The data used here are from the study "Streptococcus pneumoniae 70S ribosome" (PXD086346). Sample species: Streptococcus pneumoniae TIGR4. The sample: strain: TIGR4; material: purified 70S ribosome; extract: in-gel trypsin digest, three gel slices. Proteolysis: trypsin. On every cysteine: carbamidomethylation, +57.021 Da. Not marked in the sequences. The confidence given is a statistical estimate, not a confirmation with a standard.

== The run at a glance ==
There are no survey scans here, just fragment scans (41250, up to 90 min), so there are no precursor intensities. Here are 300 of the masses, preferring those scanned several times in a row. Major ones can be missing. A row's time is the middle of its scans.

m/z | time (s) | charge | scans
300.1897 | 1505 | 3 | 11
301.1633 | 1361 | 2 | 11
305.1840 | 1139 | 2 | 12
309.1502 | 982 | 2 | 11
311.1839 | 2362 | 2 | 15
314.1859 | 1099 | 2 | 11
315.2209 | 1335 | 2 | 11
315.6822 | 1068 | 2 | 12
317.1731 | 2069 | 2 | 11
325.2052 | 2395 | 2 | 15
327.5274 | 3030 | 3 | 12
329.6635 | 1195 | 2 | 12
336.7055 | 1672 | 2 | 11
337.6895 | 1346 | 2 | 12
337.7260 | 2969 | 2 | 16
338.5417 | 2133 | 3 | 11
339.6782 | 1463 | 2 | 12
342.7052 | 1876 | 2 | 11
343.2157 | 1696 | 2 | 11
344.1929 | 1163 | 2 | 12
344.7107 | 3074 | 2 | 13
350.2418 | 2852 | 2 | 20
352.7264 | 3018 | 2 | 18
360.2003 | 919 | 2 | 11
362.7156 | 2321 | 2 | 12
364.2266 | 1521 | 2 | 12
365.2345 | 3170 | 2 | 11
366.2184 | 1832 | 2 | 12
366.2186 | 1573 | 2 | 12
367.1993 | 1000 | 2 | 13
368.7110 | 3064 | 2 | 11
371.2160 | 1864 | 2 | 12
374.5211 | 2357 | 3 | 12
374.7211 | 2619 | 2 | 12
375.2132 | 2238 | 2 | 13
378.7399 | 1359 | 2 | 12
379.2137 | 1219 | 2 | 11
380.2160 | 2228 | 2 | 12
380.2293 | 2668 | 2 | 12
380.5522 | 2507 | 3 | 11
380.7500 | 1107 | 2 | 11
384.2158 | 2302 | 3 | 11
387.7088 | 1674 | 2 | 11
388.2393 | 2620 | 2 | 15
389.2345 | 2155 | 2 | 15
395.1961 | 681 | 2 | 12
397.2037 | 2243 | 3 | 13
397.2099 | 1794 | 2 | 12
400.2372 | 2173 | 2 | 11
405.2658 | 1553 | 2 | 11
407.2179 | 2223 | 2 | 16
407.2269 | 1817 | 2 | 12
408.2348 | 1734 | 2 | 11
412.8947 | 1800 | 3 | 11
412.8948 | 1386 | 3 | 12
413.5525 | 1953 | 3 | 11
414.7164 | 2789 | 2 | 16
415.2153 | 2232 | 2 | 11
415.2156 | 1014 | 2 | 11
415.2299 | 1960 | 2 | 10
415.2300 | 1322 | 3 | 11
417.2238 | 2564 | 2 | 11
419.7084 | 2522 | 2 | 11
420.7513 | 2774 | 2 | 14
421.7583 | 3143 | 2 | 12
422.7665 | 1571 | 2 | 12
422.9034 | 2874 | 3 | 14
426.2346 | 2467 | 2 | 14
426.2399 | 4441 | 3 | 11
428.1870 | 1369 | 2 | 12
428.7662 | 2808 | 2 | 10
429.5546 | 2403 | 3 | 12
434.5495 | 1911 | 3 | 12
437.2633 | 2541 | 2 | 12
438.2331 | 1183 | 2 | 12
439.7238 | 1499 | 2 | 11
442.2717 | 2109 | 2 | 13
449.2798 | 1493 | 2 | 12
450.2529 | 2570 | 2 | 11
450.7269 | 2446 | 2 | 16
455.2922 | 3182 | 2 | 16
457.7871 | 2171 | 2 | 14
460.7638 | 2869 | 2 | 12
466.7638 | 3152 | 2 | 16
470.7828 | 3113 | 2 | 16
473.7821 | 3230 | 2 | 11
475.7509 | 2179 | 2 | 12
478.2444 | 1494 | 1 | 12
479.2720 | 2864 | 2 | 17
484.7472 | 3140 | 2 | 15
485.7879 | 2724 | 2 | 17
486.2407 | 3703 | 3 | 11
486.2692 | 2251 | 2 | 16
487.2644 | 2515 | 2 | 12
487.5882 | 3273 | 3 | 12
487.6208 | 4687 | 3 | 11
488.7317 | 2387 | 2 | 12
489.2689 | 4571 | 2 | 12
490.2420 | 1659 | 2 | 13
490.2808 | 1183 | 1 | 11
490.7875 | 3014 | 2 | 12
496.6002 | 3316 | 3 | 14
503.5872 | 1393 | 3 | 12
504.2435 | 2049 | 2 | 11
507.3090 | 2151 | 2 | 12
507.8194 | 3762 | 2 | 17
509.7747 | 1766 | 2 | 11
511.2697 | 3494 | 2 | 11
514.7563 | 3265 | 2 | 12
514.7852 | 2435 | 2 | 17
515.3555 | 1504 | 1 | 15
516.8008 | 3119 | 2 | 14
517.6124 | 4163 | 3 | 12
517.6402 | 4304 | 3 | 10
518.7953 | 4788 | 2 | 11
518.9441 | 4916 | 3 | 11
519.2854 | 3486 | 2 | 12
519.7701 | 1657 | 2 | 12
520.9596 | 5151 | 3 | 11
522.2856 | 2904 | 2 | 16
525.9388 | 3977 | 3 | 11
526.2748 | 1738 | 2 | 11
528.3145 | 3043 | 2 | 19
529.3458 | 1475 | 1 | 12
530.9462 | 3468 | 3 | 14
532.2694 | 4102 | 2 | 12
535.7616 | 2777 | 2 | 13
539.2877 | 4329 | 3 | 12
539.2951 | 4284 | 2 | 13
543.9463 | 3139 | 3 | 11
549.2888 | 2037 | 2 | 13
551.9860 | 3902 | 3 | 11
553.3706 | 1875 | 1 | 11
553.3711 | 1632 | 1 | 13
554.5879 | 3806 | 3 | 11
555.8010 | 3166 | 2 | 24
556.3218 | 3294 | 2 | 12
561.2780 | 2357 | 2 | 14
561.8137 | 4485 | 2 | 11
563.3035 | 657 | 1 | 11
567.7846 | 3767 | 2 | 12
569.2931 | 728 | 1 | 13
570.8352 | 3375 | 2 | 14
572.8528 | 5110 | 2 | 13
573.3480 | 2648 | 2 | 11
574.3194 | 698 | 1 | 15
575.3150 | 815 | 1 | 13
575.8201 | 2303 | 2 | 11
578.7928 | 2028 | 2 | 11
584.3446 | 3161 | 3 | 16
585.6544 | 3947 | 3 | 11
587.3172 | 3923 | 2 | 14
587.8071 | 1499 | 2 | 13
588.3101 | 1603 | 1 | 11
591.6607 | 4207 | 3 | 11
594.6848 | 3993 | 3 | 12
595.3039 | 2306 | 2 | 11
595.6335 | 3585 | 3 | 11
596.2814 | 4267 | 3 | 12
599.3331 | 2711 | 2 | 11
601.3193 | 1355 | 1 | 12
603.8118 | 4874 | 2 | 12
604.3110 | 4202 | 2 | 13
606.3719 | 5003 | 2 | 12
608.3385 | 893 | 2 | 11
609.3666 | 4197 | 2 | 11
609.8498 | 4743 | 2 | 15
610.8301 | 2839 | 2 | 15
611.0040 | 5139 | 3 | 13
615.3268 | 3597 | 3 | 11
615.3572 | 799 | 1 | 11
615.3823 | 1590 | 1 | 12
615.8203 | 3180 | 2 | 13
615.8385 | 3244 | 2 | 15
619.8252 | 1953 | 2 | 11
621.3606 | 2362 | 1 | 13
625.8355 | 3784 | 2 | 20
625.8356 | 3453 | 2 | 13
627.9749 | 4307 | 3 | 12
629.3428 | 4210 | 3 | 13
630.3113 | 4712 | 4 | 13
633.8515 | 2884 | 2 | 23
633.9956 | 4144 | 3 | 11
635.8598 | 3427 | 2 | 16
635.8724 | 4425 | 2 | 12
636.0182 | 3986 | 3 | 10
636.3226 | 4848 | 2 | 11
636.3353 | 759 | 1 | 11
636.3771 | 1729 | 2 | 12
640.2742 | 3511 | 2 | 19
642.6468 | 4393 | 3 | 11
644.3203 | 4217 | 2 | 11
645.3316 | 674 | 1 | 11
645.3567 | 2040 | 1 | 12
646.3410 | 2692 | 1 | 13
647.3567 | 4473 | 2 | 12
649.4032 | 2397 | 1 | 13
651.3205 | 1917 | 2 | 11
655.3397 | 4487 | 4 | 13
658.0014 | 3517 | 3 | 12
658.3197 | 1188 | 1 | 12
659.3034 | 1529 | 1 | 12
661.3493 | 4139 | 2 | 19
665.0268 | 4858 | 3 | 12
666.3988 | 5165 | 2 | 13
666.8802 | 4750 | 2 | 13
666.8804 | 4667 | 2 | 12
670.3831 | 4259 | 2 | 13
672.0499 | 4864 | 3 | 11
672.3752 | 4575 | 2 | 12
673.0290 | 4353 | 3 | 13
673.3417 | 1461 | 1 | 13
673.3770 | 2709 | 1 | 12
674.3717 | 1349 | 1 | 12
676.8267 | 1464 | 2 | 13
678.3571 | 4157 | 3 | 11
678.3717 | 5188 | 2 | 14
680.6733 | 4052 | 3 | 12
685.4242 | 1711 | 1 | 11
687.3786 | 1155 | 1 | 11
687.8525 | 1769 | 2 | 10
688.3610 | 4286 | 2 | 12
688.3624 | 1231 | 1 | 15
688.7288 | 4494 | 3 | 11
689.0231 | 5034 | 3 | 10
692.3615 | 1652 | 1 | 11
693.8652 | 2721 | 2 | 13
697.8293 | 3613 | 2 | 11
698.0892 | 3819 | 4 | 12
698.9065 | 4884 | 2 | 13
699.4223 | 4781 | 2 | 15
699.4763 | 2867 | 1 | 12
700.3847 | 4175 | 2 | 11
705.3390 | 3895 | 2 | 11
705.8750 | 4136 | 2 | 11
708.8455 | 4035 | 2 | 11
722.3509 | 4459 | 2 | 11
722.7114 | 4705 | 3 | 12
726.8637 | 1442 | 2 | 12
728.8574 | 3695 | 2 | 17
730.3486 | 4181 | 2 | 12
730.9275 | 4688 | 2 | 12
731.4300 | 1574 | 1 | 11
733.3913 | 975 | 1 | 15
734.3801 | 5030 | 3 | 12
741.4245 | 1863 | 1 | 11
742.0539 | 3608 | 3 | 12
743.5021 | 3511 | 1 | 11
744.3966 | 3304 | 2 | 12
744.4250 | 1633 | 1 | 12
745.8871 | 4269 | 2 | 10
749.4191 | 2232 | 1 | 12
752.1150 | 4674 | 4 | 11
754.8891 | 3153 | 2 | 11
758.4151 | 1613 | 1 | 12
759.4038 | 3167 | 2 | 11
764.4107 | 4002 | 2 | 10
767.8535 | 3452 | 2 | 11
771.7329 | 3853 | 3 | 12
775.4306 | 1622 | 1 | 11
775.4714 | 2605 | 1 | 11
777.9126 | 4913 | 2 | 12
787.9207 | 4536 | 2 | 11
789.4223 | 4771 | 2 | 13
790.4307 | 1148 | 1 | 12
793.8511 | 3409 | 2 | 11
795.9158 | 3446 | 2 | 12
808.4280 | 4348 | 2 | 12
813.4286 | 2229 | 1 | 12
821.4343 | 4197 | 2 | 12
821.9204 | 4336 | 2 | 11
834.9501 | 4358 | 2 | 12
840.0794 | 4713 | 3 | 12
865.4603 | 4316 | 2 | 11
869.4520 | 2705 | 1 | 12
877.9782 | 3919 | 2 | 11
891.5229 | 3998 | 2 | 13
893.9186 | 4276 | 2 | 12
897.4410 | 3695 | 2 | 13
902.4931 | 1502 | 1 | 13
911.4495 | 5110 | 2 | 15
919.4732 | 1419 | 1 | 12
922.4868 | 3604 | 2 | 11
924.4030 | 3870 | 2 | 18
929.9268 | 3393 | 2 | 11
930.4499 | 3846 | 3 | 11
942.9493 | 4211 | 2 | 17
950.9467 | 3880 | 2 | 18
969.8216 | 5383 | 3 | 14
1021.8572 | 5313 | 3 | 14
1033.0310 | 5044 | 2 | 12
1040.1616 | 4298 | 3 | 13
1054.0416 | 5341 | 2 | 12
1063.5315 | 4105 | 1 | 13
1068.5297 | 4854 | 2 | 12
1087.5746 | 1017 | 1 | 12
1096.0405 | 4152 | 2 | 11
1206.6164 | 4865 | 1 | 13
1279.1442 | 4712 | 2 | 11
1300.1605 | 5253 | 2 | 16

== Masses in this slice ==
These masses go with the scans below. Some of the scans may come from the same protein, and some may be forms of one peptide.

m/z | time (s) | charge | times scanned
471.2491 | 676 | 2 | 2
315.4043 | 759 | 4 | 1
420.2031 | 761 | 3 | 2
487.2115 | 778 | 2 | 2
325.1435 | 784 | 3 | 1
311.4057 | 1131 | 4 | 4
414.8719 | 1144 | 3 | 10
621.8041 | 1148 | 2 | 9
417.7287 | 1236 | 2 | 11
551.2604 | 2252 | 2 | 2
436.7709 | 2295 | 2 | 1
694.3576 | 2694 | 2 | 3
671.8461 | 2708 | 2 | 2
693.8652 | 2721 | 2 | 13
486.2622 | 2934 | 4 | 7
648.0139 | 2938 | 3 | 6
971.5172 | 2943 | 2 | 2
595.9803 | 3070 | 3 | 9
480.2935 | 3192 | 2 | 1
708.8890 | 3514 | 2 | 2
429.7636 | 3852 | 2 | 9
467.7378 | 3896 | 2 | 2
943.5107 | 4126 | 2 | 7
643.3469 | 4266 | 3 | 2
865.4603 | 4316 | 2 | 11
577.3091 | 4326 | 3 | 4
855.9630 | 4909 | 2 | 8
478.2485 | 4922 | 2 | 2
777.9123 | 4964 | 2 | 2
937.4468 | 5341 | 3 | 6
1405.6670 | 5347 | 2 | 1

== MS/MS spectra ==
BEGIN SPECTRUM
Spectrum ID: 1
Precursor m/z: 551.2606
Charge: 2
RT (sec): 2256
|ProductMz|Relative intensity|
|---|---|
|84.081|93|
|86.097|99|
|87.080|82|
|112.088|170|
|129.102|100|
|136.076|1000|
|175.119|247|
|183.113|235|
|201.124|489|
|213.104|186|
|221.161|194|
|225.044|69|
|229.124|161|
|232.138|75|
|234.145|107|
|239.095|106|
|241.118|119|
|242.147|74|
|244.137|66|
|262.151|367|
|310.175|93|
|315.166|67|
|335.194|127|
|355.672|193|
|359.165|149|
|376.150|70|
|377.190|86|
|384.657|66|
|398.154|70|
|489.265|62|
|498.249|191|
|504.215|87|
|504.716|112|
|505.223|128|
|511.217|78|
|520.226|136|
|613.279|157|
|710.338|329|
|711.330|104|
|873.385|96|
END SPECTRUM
Best hit: EVYPDYTSK [0.99]
Protein: Glycosyl transferase, group 1 (SP_1366, A0A0H2UQS0)
Peak annotations:
imm(K-NH3) 84.081
y1-H2O 129.102
imm(Y) 136.076
a2 201.124
y2 234.145
y4-NH3 2+ 241.118
y3 335.194
y6 2+ 355.672
int(YPD) 376.150
y4 498.249
y5 613.279
y6 710.338
y7 873.385

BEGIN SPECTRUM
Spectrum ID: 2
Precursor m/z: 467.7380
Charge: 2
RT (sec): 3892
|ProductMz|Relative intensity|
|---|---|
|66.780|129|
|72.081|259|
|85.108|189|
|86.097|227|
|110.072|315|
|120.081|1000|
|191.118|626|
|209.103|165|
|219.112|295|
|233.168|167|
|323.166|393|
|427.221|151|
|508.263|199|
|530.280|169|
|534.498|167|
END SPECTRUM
Best hit: AFAHFRW [0.95]
Protein: Small ribosomal subunit protein uS7 (rpsG, Q8CWU6)
Peak annotations:
imm(H) 110.072
imm(F) 120.081
a2 191.118
int(AH) 209.103
b2 219.112
y4 2+ 323.166
y3 508.263

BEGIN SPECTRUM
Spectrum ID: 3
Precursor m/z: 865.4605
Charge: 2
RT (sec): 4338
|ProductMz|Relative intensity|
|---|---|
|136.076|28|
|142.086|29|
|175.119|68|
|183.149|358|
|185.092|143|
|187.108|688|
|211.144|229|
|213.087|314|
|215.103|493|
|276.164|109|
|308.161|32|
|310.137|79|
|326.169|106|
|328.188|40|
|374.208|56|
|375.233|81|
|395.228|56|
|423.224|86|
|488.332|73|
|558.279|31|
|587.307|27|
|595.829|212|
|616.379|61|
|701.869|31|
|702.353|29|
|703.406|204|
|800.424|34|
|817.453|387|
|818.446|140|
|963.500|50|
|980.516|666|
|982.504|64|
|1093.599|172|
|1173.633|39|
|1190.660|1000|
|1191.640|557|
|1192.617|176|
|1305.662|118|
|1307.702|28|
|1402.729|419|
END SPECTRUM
Best hit: DVLPDPLYNSQLVTR [0.99]
Protein: Small ribosomal subunit protein uS7 (rpsG, Q8CWU6)
Peak annotations:
imm(Y) 136.076
y1 175.119
int(LP-CO) 183.149
int(PD-CO) 185.092
a2 187.108
int(LP) 211.144
int(PD) 213.087
b2 215.103
y2 276.164
int(PDP) 310.137
int(LPD) 326.169
b3 328.188
int(PLY) 374.208
y3 375.233
int(LPDP) 423.224
y10 2+ 595.829
y5 616.379
y12 2+ 701.869
y6 703.406
y7-NH3 800.424
y7 817.453
y8 980.516
y9 1093.599
y10-NH3 1173.633
y10 1190.660
y12 1402.729

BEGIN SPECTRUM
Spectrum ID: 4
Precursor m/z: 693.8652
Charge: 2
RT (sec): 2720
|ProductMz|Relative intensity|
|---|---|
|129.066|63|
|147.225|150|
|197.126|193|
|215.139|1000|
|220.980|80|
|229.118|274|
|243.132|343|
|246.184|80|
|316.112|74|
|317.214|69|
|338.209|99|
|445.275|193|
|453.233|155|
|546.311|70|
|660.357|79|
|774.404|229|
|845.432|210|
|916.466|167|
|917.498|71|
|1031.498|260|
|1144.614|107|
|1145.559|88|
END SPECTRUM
Best hit: EILDAANNTGAAVK [0.99]
Protein: Small ribosomal subunit protein uS7 (rpsG, Q8CWU6)
Peak annotations:
int(GA) 129.066
a2 215.139
int(LD) 229.118
b2 243.132
y2 246.184
y3 317.214
b3-H2O 338.209
y5 445.275
b4-H2O 453.233
y6 546.311
y7 660.357
y8 774.404
y9 845.432
y10 916.466
y11 1031.498
y12 1144.614

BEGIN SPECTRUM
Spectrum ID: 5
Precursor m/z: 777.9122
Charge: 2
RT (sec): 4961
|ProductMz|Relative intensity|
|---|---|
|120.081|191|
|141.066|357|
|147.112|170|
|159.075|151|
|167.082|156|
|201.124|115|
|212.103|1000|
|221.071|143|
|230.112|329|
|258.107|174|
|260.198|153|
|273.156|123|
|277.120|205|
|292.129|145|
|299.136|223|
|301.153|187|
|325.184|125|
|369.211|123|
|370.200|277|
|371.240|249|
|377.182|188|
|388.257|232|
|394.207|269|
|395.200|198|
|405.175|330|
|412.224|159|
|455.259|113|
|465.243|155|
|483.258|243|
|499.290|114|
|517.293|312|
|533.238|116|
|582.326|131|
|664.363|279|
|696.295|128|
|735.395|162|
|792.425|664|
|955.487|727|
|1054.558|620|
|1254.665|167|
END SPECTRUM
Best hit: GTAASIVYGAFEQIK [0.99]
Protein: Small ribosomal subunit protein uS7 (rpsG, Q8CWU6)
Peak annotations:
imm(F) 120.081
b2-H2O 141.066
y1 147.112
b2 159.075
int(SI) 201.124
b3-H2O 212.103
b3 230.112
int(EQ) 258.107
y2 260.198
a4 273.156
int(YGA) 292.129
b4 301.153
y3 388.257
int(FEQ) 405.175
b6-H2O 483.258
y4-H2O 499.290
y4 517.293
b7-H2O 582.326
y5 664.363
y6 735.395
y7 792.425
y8 955.487
y9 1054.558
y11 1254.665

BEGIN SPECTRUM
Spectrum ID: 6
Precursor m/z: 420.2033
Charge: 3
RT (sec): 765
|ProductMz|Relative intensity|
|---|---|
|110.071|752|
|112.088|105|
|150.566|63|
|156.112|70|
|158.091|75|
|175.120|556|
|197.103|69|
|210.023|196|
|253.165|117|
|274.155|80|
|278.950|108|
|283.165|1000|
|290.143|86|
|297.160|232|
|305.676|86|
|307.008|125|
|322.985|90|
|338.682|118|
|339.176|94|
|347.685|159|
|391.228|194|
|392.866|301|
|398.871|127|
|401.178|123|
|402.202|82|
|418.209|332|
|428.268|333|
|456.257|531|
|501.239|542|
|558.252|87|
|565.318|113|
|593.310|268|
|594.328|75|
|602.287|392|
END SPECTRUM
Best hit: LRGEHTM(ox)QDR [0.99]
Protein: Small ribosomal subunit protein uS7 (rpsG, Q8CWU6)
Peak annotations:
imm(H) 110.071
imm(R-NH3) 112.088
y1-NH3 158.091
y1 175.120
b2-NH3 253.165
y2 290.143
b5 2+ 297.160
b6-H2O 2+ 338.682
b6-NH3 2+ 339.176
b6 2+ 347.685
precursor-CH4SO 3+ 398.871
y3-NH3 401.178
y3 418.209
b4 456.257
y4-CH4SO 501.239
a5 565.318
b5 593.310
y5-CH4SO 602.287

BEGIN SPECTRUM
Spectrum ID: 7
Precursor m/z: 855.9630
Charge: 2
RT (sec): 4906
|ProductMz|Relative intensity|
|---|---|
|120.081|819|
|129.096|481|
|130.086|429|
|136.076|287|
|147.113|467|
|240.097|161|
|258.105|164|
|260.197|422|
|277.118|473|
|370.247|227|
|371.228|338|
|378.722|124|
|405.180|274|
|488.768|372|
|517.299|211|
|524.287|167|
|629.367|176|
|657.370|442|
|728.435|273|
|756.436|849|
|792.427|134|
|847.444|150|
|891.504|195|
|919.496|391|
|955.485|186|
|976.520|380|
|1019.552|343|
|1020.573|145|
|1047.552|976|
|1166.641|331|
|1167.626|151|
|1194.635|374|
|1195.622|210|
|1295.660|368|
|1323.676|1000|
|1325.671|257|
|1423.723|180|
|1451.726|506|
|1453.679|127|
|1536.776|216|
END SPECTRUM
Relative to scan 5, this peptide measures about 156.10 Da heavier. Recurring here: that scan's y1, y2, y4, y7 and y8.
Best hit: RGTAASIVYGAFEQIK [0.99]
Protein: Small ribosomal subunit protein uS7 (rpsG, Q8CWU6)
Peak annotations:
imm(F) 120.081
y1-NH3 130.086
imm(Y) 136.076
y1 147.113
y2 260.197
int(FE) 277.118
y3-H2O 370.247
y3-NH3 371.228
b8 2+ 378.722
int(FEQ) 405.180
b10 2+ 488.768
y4 517.299
b11 2+ 524.287
b7 657.370
b8 756.436
y7 792.427
precursor-NH3 2+ 847.444
a9 891.504
b9 919.496
y8 955.485
b10 976.520
b11 1047.552
y10 1167.626
b12 1194.635
b13 1323.676
b14 1451.726

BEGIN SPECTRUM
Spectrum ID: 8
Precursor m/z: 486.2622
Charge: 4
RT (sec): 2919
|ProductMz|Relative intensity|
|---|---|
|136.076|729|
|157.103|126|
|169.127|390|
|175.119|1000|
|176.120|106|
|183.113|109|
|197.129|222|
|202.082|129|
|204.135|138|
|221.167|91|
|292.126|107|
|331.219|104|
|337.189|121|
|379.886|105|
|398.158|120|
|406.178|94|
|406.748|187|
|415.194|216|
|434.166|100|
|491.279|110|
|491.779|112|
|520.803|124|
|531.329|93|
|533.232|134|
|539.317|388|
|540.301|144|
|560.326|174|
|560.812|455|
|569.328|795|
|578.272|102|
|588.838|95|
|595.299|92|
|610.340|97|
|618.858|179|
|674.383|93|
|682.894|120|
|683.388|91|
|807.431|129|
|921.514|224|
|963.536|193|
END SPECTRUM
Best hit: VGGSNYQVPVEVRPERR [0.99]
Protein: Small ribosomal subunit protein uS7 (rpsG, Q8CWU6)
Peak annotations:
imm(Y) 136.076
y1 175.119
int(VP) 197.129
int(SN) 202.082
y2 331.219
y9 3+ 379.886
y6 2+ 406.748
b5 415.194
y8 2+ 520.803
y9-H2O 2+ 560.326
y9-NH3 2+ 560.812
y9 2+ 569.328
y10-NH3 2+ 610.340
y10 2+ 618.858
y11-NH3 2+ 674.383
y11 2+ 682.894

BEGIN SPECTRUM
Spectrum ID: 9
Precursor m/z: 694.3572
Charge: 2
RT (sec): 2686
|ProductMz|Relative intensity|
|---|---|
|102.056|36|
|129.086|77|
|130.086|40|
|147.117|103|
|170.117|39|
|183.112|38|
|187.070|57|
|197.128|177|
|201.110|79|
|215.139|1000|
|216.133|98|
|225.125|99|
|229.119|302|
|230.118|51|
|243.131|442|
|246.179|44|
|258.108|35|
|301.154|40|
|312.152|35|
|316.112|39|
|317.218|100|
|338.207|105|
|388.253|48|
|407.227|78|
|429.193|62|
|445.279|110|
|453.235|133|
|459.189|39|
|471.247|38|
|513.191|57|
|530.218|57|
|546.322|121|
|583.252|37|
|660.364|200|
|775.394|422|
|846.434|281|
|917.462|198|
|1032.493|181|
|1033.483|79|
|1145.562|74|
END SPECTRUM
Compared with scan 4, this peptide measures about 0.98 Da heavier. Recurring here: scan 4's b2, y2, y3, y5, y6 and y7. Shifted by that mass: that scan's y8 to 775.394, y9 to 846.434, y10 to 917.462, y11 to 1032.493.
Best hit: EILDAAN(deam)NTGAAVK [0.95]
Protein: Small ribosomal subunit protein uS7 (rpsG, Q8CWU6)
Peak annotations:
a1 102.056
y1-NH3 130.086
int(DA) 187.070
a2 215.139
b2-H2O 225.125
int(LD) 229.119
b2 243.131
y2 246.179
int(DAA) 258.108
y3 317.218
b3-H2O 338.207
y4 388.253
y5 445.279
b4-H2O 453.235
b4 471.247
y6 546.322
y7 660.364
y8 775.394
y9 846.434
y10 917.462
y11 1032.493
y12 1145.562

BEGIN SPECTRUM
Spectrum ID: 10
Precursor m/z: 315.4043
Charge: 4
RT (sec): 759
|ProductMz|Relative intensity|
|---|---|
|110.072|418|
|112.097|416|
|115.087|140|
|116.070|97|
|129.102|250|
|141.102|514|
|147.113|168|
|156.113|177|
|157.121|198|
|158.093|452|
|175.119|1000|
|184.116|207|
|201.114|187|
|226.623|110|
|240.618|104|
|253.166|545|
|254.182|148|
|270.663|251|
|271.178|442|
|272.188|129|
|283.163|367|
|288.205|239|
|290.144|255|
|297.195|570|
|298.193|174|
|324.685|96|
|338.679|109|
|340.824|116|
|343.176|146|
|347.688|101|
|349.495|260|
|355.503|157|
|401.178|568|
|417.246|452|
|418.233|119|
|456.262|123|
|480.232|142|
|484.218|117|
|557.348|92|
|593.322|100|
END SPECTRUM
The same neutral mass as scan 6, at another charge and at about the same time. Recurring here: scan 6's b4, b5, b6 2+, y1 and y2.
Best hit: LRGEHTM(ox)QDR [0.99]
Protein: Small ribosomal subunit protein uS7 (rpsG, Q8CWU6)
Peak annotations:
imm(H) 110.072
y1-NH3 158.093
y1 175.119
b2-NH3 253.166
y2 290.144
b6-H2O 2+ 338.679
int(RGE) 343.176
b6 2+ 347.688
y3-NH3 401.178
b4 456.262
int(RGEH) 480.232
b5 593.322

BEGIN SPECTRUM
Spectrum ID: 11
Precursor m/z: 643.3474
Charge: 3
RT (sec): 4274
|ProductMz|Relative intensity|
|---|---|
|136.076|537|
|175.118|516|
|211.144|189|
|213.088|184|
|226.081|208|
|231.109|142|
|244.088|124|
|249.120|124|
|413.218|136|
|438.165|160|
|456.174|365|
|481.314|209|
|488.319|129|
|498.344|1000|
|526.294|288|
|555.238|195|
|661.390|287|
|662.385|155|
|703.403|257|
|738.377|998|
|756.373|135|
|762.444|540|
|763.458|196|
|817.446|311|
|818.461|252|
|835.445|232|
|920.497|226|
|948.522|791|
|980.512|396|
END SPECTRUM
Compared with scan 3, this peptide measures about 198.11 Da heavier. Shared peaks include scan 3's y1, y6, y7 and y8. Shifted by that mass: scan 3's b2 to 413.218 (b3 here), b3 to 526.294 (b4 here).
Best hit: (ac)-RDVLPDPLYNSQLVTR [0.85]
Protein: Small ribosomal subunit protein uS7 (rpsG, Q8CWU6)
Peak annotations:
imm(Y) 136.076
y1 175.118
int(LP) 211.144
int(PD) 213.088
b3 413.218
y4 488.319
b4 526.294
y6 703.403
b6 738.377
y7 817.446
b7 835.445
b8 948.522
y8 980.512

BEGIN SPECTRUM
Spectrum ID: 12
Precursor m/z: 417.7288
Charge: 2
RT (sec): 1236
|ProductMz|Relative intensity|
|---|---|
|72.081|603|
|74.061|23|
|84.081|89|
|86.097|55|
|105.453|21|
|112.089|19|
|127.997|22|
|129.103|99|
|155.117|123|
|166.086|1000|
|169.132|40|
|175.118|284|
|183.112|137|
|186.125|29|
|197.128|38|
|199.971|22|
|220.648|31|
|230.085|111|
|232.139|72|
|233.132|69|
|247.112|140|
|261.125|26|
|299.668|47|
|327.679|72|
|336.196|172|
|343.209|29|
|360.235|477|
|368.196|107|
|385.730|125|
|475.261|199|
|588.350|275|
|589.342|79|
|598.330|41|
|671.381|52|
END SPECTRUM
Best hit: VM(ox)LDGKR [0.99]
Protein: Small ribosomal subunit protein uS7 (rpsG, Q8CWU6)
Peak annotations:
imm(V) 72.081
imm(K-NH3) 84.081
imm(L/I) 86.097
y1 175.118
b2-CH4SO 183.112
int(GK) 186.125
int(M(ox)L-CO) 233.132
b2 247.112
int(M(ox)L) 261.125
y6-CH4SO 2+ 336.196
y3-NH3 343.209
y3 360.235
y6 2+ 368.196
precursor-CH4SO 2+ 385.730
y4 475.261
y5 588.350
y6-CH4SO 671.381

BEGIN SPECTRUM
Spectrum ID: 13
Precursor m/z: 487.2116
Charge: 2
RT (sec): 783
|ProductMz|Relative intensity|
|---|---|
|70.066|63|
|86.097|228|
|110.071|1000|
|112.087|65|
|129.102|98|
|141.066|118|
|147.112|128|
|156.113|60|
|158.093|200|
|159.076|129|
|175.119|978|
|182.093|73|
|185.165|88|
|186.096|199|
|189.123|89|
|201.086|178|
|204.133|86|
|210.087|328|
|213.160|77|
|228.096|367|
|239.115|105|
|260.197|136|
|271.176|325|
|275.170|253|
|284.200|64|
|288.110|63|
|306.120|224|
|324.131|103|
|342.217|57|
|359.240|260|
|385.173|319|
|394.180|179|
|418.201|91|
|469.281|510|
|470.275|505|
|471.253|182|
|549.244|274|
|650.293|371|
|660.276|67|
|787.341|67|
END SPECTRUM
Best hit: GEHTMQDR [0.99]
Protein: Small ribosomal subunit protein uS7 (rpsG, Q8CWU6)
Peak annotations:
imm(H) 110.071
imm(R-NH3) 112.087
y1-NH3 158.093
a2 159.076
y1 175.119
int(HT) 239.115
b3-H2O 306.120
b3 324.131
y6-H2O 2+ 385.173
y6 2+ 394.180
y3 418.201
y4 549.244
y5 650.293
y6 787.341

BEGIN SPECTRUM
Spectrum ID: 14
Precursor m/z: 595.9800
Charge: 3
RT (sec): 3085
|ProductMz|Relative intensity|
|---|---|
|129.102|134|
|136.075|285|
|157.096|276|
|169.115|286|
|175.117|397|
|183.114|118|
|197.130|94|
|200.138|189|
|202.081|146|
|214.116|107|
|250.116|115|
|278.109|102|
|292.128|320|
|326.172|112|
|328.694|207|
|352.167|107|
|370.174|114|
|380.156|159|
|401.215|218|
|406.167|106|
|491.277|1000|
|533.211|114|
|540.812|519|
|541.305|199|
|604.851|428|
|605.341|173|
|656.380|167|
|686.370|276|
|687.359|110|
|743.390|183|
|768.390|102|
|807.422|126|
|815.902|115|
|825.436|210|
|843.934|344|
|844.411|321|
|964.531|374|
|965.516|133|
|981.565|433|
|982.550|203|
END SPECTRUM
Relative to scan 8, this peptide measures about 156.10 Da lighter. Recurring here: that scan's y1. Moved by the same mass, divided by the ion's charge: that scan's y6 2+ to 328.694 (y5 2+ here), y9 2+ to 491.277 (y8 2+ here), y10 2+ to 540.812 (y9 2+ here), y11 2+ to 604.851 (y10 2+ here).
Best hit: VGGSNYQVPVEVRPER [0.99]
Protein: Small ribosomal subunit protein uS7 (rpsG, Q8CWU6)
Peak annotations:
a2 129.102
imm(Y) 136.075
b2 157.096
y1 175.117
int(VP) 197.130
int(SN) 202.081
b3 214.116
int(YQ) 292.128
int(PVE) 326.172
y5 2+ 328.694
y3 401.215
int(NYQ) 406.167
y8 2+ 491.277
y9 2+ 540.812
y10 2+ 604.851
y5 656.380
y11 2+ 686.370
y12 2+ 743.390
y6-NH3 768.390
y15 2+ 843.934
y8-NH3 964.531
y8 981.565

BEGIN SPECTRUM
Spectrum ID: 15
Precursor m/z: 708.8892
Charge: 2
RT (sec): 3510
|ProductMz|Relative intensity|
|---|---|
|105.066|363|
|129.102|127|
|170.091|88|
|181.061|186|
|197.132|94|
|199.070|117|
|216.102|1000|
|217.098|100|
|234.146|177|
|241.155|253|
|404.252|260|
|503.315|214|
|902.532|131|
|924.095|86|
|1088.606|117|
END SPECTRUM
Best hit: SQLDAANTIVGISK [0.90]
Protein: Glycosyl transferase, group 1 (SP_1366, A0A0H2UQS0)
Peak annotations:
y1-H2O 129.102
b2-NH3 199.070
b2 216.102
y2 234.146
y4 404.252
y5 503.315
y9 902.532
y11 1088.606

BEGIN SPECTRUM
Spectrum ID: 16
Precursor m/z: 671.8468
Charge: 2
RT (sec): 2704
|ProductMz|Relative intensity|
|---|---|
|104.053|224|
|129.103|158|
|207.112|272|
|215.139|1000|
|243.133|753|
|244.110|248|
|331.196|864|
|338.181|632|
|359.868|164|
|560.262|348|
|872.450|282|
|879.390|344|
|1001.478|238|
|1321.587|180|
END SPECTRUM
Best hit: ELVEAIQNDPSK [0.90]
Protein: Zinc metalloprotease ZmpB (zmpB, Q9L7Q2)
Peak annotations:
y1-H2O 129.103
a2 215.139
b2 243.133
y3 331.196
y5 560.262
y8 872.450
y9 1001.478

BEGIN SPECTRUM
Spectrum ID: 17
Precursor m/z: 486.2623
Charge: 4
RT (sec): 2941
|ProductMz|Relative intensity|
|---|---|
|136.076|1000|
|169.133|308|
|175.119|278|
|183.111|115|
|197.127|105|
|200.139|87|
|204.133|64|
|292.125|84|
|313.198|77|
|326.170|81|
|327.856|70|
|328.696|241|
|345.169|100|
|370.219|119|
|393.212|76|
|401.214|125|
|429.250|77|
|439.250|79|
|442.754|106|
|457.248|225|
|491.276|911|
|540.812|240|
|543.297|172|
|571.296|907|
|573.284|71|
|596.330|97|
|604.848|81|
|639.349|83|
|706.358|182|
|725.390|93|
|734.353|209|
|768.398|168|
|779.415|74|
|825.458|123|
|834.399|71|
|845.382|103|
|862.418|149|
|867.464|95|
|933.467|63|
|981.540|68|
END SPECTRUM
Relative to scan 14, the neutral mass is about 156.10 Da heavier. The peaks in common include scan 14's y1, y3, y5 2+, y8 2+, y9 2+ and y10 2+. Moved by the same mass: that scan's b2 to 313.198 (b3 here), b3 to 370.219 (b4 here).
Best hit: RVGGSNYQVPVEVRPER [0.99]
Protein: Small ribosomal subunit protein uS7 (rpsG, Q8CWU6)
Peak annotations:
imm(Y) 136.076
int(VP-CO) 169.133
y1 175.119
int(VP) 197.127
b3 313.198
int(PVE) 326.170
y8 3+ 327.856
y5 2+ 328.696
b4 370.219
y6 2+ 393.212
y3 401.214
y7 2+ 442.754
b5 457.248
y8 2+ 491.276
y9 2+ 540.812
a6 543.297
b6 571.296
y10-NH3 2+ 596.330
y10 2+ 604.848
y5-NH3 639.349
a7 706.358
b7 734.353
y6-NH3 768.398
b8-NH3 845.382
b8 862.418
y7-NH3 867.464
y8 981.540

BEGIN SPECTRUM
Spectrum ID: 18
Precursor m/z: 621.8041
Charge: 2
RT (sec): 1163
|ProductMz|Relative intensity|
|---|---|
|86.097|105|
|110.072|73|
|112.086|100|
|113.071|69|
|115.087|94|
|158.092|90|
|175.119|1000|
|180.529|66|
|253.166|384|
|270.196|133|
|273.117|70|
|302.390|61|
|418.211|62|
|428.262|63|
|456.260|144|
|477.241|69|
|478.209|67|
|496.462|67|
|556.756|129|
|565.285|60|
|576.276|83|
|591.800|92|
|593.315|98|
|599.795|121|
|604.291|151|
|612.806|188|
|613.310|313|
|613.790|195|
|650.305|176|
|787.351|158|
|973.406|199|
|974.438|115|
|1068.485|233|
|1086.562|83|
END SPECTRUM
Against scan 6, this peptide measures about 15.99 Da lighter. The peaks in common include scan 6's b4, b5, y1 and y3.
Best hit: LRGEHTMQDR [0.99]
Protein: Small ribosomal subunit protein uS7 (rpsG, Q8CWU6)
Peak annotations:
imm(L/I) 86.097
imm(H) 110.072
imm(R-NH3) 112.086
y1-NH3 158.092
y1 175.119
b2-NH3 253.166
b2 270.196
y2-NH3 273.117
y3 418.211
a4 428.262
b4 456.260
b8 2+ 477.241
y8-H2O 2+ 478.209
y9-NH3 2+ 556.756
b5 593.315
precursor-H2O 2+ 612.806
y5 650.305
y6 787.351
y8 973.406
b9 1068.485

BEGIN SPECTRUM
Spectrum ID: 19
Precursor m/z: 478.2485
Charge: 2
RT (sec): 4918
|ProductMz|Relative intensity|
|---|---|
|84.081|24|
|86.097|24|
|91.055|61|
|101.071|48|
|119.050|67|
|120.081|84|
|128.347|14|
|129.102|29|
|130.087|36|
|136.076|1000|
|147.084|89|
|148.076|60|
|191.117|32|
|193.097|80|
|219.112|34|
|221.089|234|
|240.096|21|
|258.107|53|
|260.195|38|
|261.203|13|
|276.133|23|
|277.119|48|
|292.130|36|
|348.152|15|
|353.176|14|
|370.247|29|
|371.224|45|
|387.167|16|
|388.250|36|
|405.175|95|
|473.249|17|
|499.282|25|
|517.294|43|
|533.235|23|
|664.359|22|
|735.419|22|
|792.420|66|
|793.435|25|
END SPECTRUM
Relative to scan 5, the neutral mass is about 599.33 Da lighter. The peaks in common include that scan's y2, y3, y4, y5 and y7.
Best hit: YGAFEQIK [0.99]
Protein: Small ribosomal subunit protein uS7 (rpsG, Q8CWU6)
Peak annotations:
imm(K-NH3) 84.081
imm(L/I) 86.097
imm(Q) 101.071
imm(F) 120.081
y1-H2O 129.102
y1-NH3 130.087
imm(Y) 136.076
int(AF-CO) 191.117
a2 193.097
int(AF) 219.112
b2 221.089
int(EQ-H2O) 240.096
int(EQ) 258.107
y2 260.195
int(GAF) 276.133
b3 292.130
int(AFE) 348.152
y3-NH3 371.224
y3 388.250
int(FEQ) 405.175
y4-H2O 499.282
y4 517.294
y5 664.359
y7 792.420

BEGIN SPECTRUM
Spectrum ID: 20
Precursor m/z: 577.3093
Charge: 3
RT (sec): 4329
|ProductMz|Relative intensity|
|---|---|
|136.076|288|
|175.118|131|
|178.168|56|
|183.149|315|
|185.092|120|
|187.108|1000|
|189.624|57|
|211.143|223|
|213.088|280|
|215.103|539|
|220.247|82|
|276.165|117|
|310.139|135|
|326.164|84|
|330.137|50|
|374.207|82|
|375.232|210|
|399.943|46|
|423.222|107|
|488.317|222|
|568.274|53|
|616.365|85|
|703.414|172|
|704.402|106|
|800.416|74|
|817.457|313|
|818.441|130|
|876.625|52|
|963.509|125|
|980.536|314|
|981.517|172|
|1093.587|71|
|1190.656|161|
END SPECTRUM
The same neutral mass as scan 3, at another charge and at about the same time. Recurring here: that scan's b2, y1, y2, y3, y6, y7, y9 and y10.
Best hit: DVLPDPLYNSQLVTR [0.99]
Protein: Small ribosomal subunit protein uS7 (rpsG, Q8CWU6)
Peak annotations:
imm(Y) 136.076
y1 175.118
int(LP-CO) 183.149
int(PD-CO) 185.092
a2 187.108
int(LP) 211.143
int(PD) 213.088
b2 215.103
y2 276.165
int(PDP) 310.139
int(NSQ) 330.137
int(PLY) 374.207
y3 375.232
int(LPDP) 423.222
y4 488.317
y6 703.414
y7-NH3 800.416
y7 817.457
y9 1093.587
y10 1190.656

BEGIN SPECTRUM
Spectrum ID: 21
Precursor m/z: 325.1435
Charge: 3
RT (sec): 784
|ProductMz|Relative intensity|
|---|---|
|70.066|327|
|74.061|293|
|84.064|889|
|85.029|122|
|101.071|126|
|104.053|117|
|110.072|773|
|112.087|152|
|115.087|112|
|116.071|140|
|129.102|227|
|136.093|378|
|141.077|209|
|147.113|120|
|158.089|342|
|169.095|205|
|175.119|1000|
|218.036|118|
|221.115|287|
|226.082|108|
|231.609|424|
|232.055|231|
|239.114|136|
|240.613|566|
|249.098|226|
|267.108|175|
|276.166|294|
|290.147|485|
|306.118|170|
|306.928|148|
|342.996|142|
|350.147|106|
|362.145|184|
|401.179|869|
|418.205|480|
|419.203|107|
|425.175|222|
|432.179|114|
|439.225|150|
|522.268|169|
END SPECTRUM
Relative to scan 6, the neutral mass is about 285.18 Da lighter. Recurring here: that scan's y1, y2 and y3.
Best hit: GEHTMQDR [0.95]
Protein: Small ribosomal subunit protein uS7 (rpsG, Q8CWU6)
Peak annotations:
imm(T) 74.061
imm(Q) 101.071
imm(M) 104.053
imm(H) 110.072
imm(R-NH3) 112.087
y1 175.119
y2 290.147
b3-H2O 306.118
y3-NH3 401.179
y3 418.205
b4 425.175

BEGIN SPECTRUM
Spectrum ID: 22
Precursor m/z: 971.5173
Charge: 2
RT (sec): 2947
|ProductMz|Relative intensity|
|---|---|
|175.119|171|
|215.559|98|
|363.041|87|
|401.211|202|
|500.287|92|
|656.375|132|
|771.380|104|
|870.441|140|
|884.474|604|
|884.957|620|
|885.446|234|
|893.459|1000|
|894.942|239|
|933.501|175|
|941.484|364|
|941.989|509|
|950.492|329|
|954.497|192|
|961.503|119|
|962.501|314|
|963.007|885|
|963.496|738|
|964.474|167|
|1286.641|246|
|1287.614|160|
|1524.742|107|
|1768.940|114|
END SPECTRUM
Compared with scan 14, the neutral mass is about 156.10 Da heavier. The peaks in common include scan 14's y1, y3 and y5.
Best hit: RVGGSNYQVPVEVRPER [0.90]
Protein: Small ribosomal subunit protein uS7 (rpsG, Q8CWU6)
Peak annotations:
y1 175.119
y3 401.211
y5 656.375
b16 2+ 884.474
y16-NH3 2+ 884.957
y16 2+ 893.459
b9 961.503
precursor-H2O 2+ 962.501
precursor-NH3 2+ 963.007
b12 1286.641

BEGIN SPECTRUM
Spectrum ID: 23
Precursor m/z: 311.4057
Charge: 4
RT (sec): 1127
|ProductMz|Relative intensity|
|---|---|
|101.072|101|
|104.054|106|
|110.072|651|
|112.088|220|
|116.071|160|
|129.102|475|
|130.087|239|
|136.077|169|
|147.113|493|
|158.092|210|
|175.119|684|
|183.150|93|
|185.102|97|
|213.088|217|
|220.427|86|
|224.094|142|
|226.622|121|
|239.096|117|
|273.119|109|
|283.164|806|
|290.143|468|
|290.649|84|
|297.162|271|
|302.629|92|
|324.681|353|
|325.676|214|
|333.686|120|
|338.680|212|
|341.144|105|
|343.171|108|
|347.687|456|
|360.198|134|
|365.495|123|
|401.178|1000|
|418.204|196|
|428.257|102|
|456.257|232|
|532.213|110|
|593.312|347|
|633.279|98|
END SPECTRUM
The same neutral mass as scan 18, in a different charge state. Shared peaks include that scan's b4, b5, y1 and y3.
Best hit: LRGEHTMQDR [0.99]
Protein: Small ribosomal subunit protein uS7 (rpsG, Q8CWU6)
Peak annotations:
imm(Q) 101.072
imm(M) 104.054
imm(H) 110.072
imm(R-NH3) 112.088
y1-NH3 158.092
y1 175.119
y2-NH3 273.119
y2 290.143
b5 2+ 297.162
b6-H2O 2+ 338.680
int(RGE) 343.171
b6 2+ 347.687
y3-NH3 401.178
y3 418.204
b4 456.257
y4-NH3 532.213
b5 593.312

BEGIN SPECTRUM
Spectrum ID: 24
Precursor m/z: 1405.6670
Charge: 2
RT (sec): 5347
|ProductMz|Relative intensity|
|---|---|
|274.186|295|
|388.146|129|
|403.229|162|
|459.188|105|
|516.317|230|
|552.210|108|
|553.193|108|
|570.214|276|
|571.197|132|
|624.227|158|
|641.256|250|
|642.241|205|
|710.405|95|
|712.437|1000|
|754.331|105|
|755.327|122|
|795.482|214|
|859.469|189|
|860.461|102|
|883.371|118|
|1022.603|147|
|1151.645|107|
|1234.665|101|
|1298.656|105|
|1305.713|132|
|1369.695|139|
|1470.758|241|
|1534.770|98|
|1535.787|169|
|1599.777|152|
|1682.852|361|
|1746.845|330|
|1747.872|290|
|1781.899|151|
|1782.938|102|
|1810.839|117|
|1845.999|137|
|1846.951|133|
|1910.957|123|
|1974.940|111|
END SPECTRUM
Best hit: EATGNDALEVFETAM(ox)ENIM(ox)PVLEVR [0.90]
Protein: Small ribosomal subunit protein uS7 (rpsG, Q8CWU6)
Peak annotations:
y2 274.186
int(TGND) 388.146
y3 403.229
y4 516.317
b6-H2O 570.214
b6-NH3 571.197
b7-H2O 641.256
b7-NH3 642.241
y6 712.437
b8-H2O 754.331
b8-NH3 755.327
y7 859.469
b9-H2O 883.371
y9-CH4SO 1022.603
y10-CH4SO 1151.645
y13-CH4SO 1470.758
y13 1534.770
y15 1810.839

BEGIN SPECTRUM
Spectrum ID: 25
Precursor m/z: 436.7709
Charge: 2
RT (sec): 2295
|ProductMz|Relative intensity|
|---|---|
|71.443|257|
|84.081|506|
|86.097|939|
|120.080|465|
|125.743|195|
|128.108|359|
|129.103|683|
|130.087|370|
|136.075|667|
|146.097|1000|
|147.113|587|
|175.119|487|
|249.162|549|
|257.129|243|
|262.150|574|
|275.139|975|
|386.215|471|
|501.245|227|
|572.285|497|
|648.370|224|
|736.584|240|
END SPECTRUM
Best hit: no peptide assigned

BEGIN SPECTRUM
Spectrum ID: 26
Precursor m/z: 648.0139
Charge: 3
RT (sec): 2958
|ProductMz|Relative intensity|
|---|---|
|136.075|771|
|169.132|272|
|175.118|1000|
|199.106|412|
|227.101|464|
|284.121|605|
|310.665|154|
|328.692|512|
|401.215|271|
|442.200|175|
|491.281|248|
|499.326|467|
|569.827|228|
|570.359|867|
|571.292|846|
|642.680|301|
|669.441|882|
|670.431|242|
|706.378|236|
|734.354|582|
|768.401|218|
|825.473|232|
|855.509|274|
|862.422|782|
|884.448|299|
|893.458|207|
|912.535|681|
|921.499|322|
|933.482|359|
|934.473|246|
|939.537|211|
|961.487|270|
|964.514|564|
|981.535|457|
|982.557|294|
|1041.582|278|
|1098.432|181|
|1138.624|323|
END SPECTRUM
Same neutral mass as scan 22, at another charge and at about the same time. The peaks in common include that scan's b9, y1, y3 and y16 2+.
Best hit: RVGGSNYQVPVEVRPER [0.99]
Protein: Small ribosomal subunit protein uS7 (rpsG, Q8CWU6)
Peak annotations:
imm(Y) 136.075
y1 175.118
int(PE-CO) 199.106
int(PE) 227.101
y5 2+ 328.692
y3 401.215
y8 2+ 491.281
b6 571.292
b7 734.354
y6-NH3 768.401
b8 862.422
b16 2+ 884.448
y16 2+ 893.458
a9 933.482
b9 961.487
y8-NH3 964.514
y8 981.535

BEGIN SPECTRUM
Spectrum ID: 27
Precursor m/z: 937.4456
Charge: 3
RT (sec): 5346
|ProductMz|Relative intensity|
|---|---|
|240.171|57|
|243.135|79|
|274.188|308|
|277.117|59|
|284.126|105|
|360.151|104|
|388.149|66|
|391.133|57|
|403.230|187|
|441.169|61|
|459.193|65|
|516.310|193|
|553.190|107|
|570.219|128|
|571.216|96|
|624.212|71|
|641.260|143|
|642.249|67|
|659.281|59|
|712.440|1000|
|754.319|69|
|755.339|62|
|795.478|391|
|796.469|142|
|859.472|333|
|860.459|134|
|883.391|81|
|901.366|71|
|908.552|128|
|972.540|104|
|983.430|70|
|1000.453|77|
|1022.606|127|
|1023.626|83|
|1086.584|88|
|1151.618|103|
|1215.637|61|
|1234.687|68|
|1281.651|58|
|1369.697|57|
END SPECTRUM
The same neutral mass as scan 24, at another charge and at about the same time. Recurring here: that scan's y2, y3, y4, y6 and y7.
Best hit: EATGNDALEVFETAM(ox)ENIM(ox)PVLEVR [0.90]
Protein: Small ribosomal subunit protein uS7 (rpsG, Q8CWU6)
Peak annotations:
int(LE) 243.135
y2 274.188
int(FE) 277.117
b3-H2O 284.126
y3 403.230
y4 516.310
b6-H2O 570.219
b7-H2O 641.260
b7-NH3 642.249
y6 712.440
y7 859.472
b9-H2O 883.391
y8-CH4SO 908.552
y8 972.540
b10-NH3 983.430
b10 1000.453
y9 1086.584
y10 1215.637

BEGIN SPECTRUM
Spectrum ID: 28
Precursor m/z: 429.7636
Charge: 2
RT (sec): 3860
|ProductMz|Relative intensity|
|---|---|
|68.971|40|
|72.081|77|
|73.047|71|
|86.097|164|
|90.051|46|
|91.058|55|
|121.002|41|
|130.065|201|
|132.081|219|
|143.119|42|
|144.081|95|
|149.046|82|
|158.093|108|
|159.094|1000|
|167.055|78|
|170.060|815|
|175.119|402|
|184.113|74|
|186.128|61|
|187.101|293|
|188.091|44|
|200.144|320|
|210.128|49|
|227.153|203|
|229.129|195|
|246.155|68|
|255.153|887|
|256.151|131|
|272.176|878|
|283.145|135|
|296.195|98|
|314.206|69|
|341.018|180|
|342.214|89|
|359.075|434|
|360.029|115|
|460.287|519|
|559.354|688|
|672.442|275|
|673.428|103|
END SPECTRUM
Best hit: WLVTIAR [0.99]
Protein: Small ribosomal subunit protein uS7 (rpsG, Q8CWU6)
Peak annotations:
imm(V) 72.081
imm(L/I) 86.097
y1-NH3 158.093
imm(W) 159.094
y1 175.119
y2-NH3 229.129
y2 246.155
a2 272.176
int(LVT-H2O) 296.195
int(LVT) 314.206
y3-NH3 342.214
y4 460.287
y5 559.354
y6 672.442

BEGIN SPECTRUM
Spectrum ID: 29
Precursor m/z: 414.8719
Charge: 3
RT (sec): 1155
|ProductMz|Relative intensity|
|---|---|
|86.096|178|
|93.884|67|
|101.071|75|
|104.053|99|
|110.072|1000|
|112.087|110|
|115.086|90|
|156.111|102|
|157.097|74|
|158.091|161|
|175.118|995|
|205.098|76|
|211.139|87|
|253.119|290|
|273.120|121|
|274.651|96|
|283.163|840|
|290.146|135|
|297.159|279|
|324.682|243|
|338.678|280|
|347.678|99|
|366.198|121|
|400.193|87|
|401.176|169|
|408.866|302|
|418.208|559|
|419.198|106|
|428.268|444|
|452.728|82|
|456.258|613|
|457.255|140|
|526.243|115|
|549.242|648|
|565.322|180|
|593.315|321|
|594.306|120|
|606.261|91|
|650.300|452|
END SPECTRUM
The same neutral mass as scan 23, at another charge and at about the same time. Shared peaks include that scan's b4, b5, b5 2+, y1, y2 and y3.
Best hit: LRGEHTMQDR [0.99]
Protein: Small ribosomal subunit protein uS7 (rpsG, Q8CWU6)
Peak annotations:
imm(L/I) 86.096
imm(Q) 101.071
imm(M) 104.053
imm(H) 110.072
imm(R-NH3) 112.087
y1-NH3 158.091
y1 175.118
y2-NH3 273.120
y2 290.146
b5 2+ 297.159
b6-H2O 2+ 338.678
y3-H2O 400.193
y3-NH3 401.176
precursor-H2O 3+ 408.866
y3 418.208
b4 456.258
b9-NH3 2+ 526.243
y4 549.242
a5 565.322
b5 593.315
y5 650.300

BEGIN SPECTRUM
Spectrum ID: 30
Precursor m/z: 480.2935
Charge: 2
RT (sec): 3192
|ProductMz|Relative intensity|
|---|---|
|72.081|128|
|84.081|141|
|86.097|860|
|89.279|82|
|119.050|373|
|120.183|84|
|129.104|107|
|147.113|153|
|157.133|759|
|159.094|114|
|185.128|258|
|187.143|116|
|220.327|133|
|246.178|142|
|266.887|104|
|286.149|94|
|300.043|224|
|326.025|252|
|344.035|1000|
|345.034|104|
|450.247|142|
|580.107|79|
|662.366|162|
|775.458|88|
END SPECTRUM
Best hit: ALLTESVVK [0.98]
Protein: Zinc metalloprotease ZmpB (zmpB, Q9L7Q2)
Peak annotations:
imm(V) 72.081
imm(K-NH3) 84.081
imm(L/I) 86.097
y1-H2O 129.104
y1 147.113
a2 157.133
b2 185.128
y2 246.178
y6 662.366
y7 775.458

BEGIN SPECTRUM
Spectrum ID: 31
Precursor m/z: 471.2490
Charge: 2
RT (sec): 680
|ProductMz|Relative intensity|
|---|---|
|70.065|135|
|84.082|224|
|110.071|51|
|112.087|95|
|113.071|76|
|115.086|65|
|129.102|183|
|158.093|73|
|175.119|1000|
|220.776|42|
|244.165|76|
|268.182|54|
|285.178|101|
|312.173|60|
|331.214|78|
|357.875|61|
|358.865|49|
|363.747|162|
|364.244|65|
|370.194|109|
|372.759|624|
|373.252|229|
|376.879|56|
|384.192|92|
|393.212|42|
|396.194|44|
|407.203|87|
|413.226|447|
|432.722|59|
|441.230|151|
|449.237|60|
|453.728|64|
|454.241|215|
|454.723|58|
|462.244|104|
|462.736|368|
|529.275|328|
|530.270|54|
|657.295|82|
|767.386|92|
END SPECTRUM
Best hit: KREDTHR [0.99]
Protein: Small ribosomal subunit protein uS7 (rpsG, Q8CWU6)
Peak annotations:
imm(K-NH3) 84.082
imm(H) 110.071
imm(R-NH3) 112.087
y1-NH3 158.093
y1 175.119
b2-NH3 268.182
y2 312.173
b6 2+ 384.192
y3-NH3 396.194
y6 2+ 407.203
y3 413.226
precursor-H2O 2+ 462.244
precursor-NH3 2+ 462.736
b4 529.275
y5 657.295
b6 767.386

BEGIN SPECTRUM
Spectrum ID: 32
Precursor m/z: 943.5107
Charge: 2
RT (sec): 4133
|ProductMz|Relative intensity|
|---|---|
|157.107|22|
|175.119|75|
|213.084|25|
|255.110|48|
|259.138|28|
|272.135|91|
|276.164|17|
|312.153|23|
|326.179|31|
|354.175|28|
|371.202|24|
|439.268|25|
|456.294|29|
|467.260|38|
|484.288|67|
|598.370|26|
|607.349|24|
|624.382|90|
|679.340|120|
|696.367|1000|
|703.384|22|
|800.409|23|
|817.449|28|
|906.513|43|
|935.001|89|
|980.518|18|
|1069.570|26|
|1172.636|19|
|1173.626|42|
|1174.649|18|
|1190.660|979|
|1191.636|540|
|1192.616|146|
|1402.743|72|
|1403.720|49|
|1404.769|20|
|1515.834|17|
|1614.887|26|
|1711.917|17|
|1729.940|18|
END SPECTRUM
Against scan 11, the neutral mass is about 42.01 Da lighter. Recurring here: that scan's y1, y7 and y8. Moved by the same mass: scan 11's b3 to 371.202, b4 to 484.288, b6 to 696.367, b8 to 906.513.
Best hit: RDVLPDPLYNSQLVTR [0.99]
Protein: Small ribosomal subunit protein uS7 (rpsG, Q8CWU6)
Peak annotations:
y1 175.119
b2-NH3 255.110
y2-NH3 259.138
b2 272.135
y2 276.164
b3-NH3 354.175
b3 371.202
a4 456.294
b4-NH3 467.260
b4 484.288
y5-H2O 598.370
b6-NH3 679.340
b6 696.367
y7 817.449
b8 906.513
precursor-NH3 2+ 935.001
y8 980.518
b9 1069.570
y10-H2O 1172.636
y10-NH3 1173.626
y10 1190.660
y12 1402.743
y13 1515.834
y14 1614.887
b15 1711.917
y15 1729.940

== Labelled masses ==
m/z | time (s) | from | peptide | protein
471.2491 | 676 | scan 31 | KREDTHR | rpsG
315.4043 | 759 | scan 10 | LRGEHTM(ox)QDR | rpsG
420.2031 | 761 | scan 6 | LRGEHTM(ox)QDR | rpsG
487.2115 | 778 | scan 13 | GEHTMQDR | rpsG
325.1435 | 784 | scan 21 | GEHTMQDR | rpsG
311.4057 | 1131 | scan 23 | LRGEHTMQDR | rpsG
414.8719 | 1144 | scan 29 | LRGEHTMQDR | rpsG
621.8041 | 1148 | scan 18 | LRGEHTMQDR | rpsG
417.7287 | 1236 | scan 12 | VM(ox)LDGKR | rpsG
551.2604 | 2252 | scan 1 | EVYPDYTSK | Glycosyl transferase, group 1 (A0A0H2UQS0)
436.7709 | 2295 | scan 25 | unlabelled | -
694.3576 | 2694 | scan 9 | EILDAAN(deam)NTGAAVK | rpsG
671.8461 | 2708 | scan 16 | ELVEAIQNDPSK | zmpB
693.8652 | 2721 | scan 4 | EILDAANNTGAAVK | rpsG
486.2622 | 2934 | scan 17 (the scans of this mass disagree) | RVGGSNYQVPVEVRPER | rpsG
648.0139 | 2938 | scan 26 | RVGGSNYQVPVEVRPER | rpsG
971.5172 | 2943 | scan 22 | RVGGSNYQVPVEVRPER | rpsG
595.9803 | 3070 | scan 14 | VGGSNYQVPVEVRPER | rpsG
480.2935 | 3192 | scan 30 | ALLTESVVK | zmpB
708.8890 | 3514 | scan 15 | SQLDAANTIVGISK | Glycosyl transferase, group 1 (A0A0H2UQS0)
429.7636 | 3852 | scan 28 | WLVTIAR | rpsG
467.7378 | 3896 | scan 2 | AFAHFRW | rpsG
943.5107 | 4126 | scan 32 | RDVLPDPLYNSQLVTR | rpsG
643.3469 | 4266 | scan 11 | (ac)-RDVLPDPLYNSQLVTR | rpsG
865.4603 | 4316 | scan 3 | DVLPDPLYNSQLVTR | rpsG
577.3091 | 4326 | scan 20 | DVLPDPLYNSQLVTR | rpsG
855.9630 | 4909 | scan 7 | RGTAASIVYGAFEQIK | rpsG
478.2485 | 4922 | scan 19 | YGAFEQIK | rpsG
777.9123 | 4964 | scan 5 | GTAASIVYGAFEQIK | rpsG
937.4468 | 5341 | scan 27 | EATGNDALEVFETAM(ox)ENIM(ox)PVLEVR | rpsG
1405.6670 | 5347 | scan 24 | EATGNDALEVFETAM(ox)ENIM(ox)PVLEVR | rpsG

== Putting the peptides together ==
- Scans 1 and 15: 2 peptides of Glycosyl transferase, group 1 (SP_1366, A0A0H2UQS0). These scans cover residues 142-155 and 163-171 of its 367 residues.
- Scans 2, 3, 4, 5, 6, 7, 8, 9, 10, 11, 12, 13, 14, 17, 18, 19, 20, 21, 22, 23, 24, 26, 27, 28, 29, 31 and 32: 16 peptides of Small ribosomal subunit protein uS7 (rpsG, Q8CWU6). These scans cover residues 10-25, 30-76, 79-96, 103-119, 123-143 and 150-156 of its 156 residues.
- Scans 16 and 30: 2 peptides of Zinc metalloprotease ZmpB (zmpB, Q9L7Q2). These scans cover residues 760-771 and 953-961 of its 1906 residues.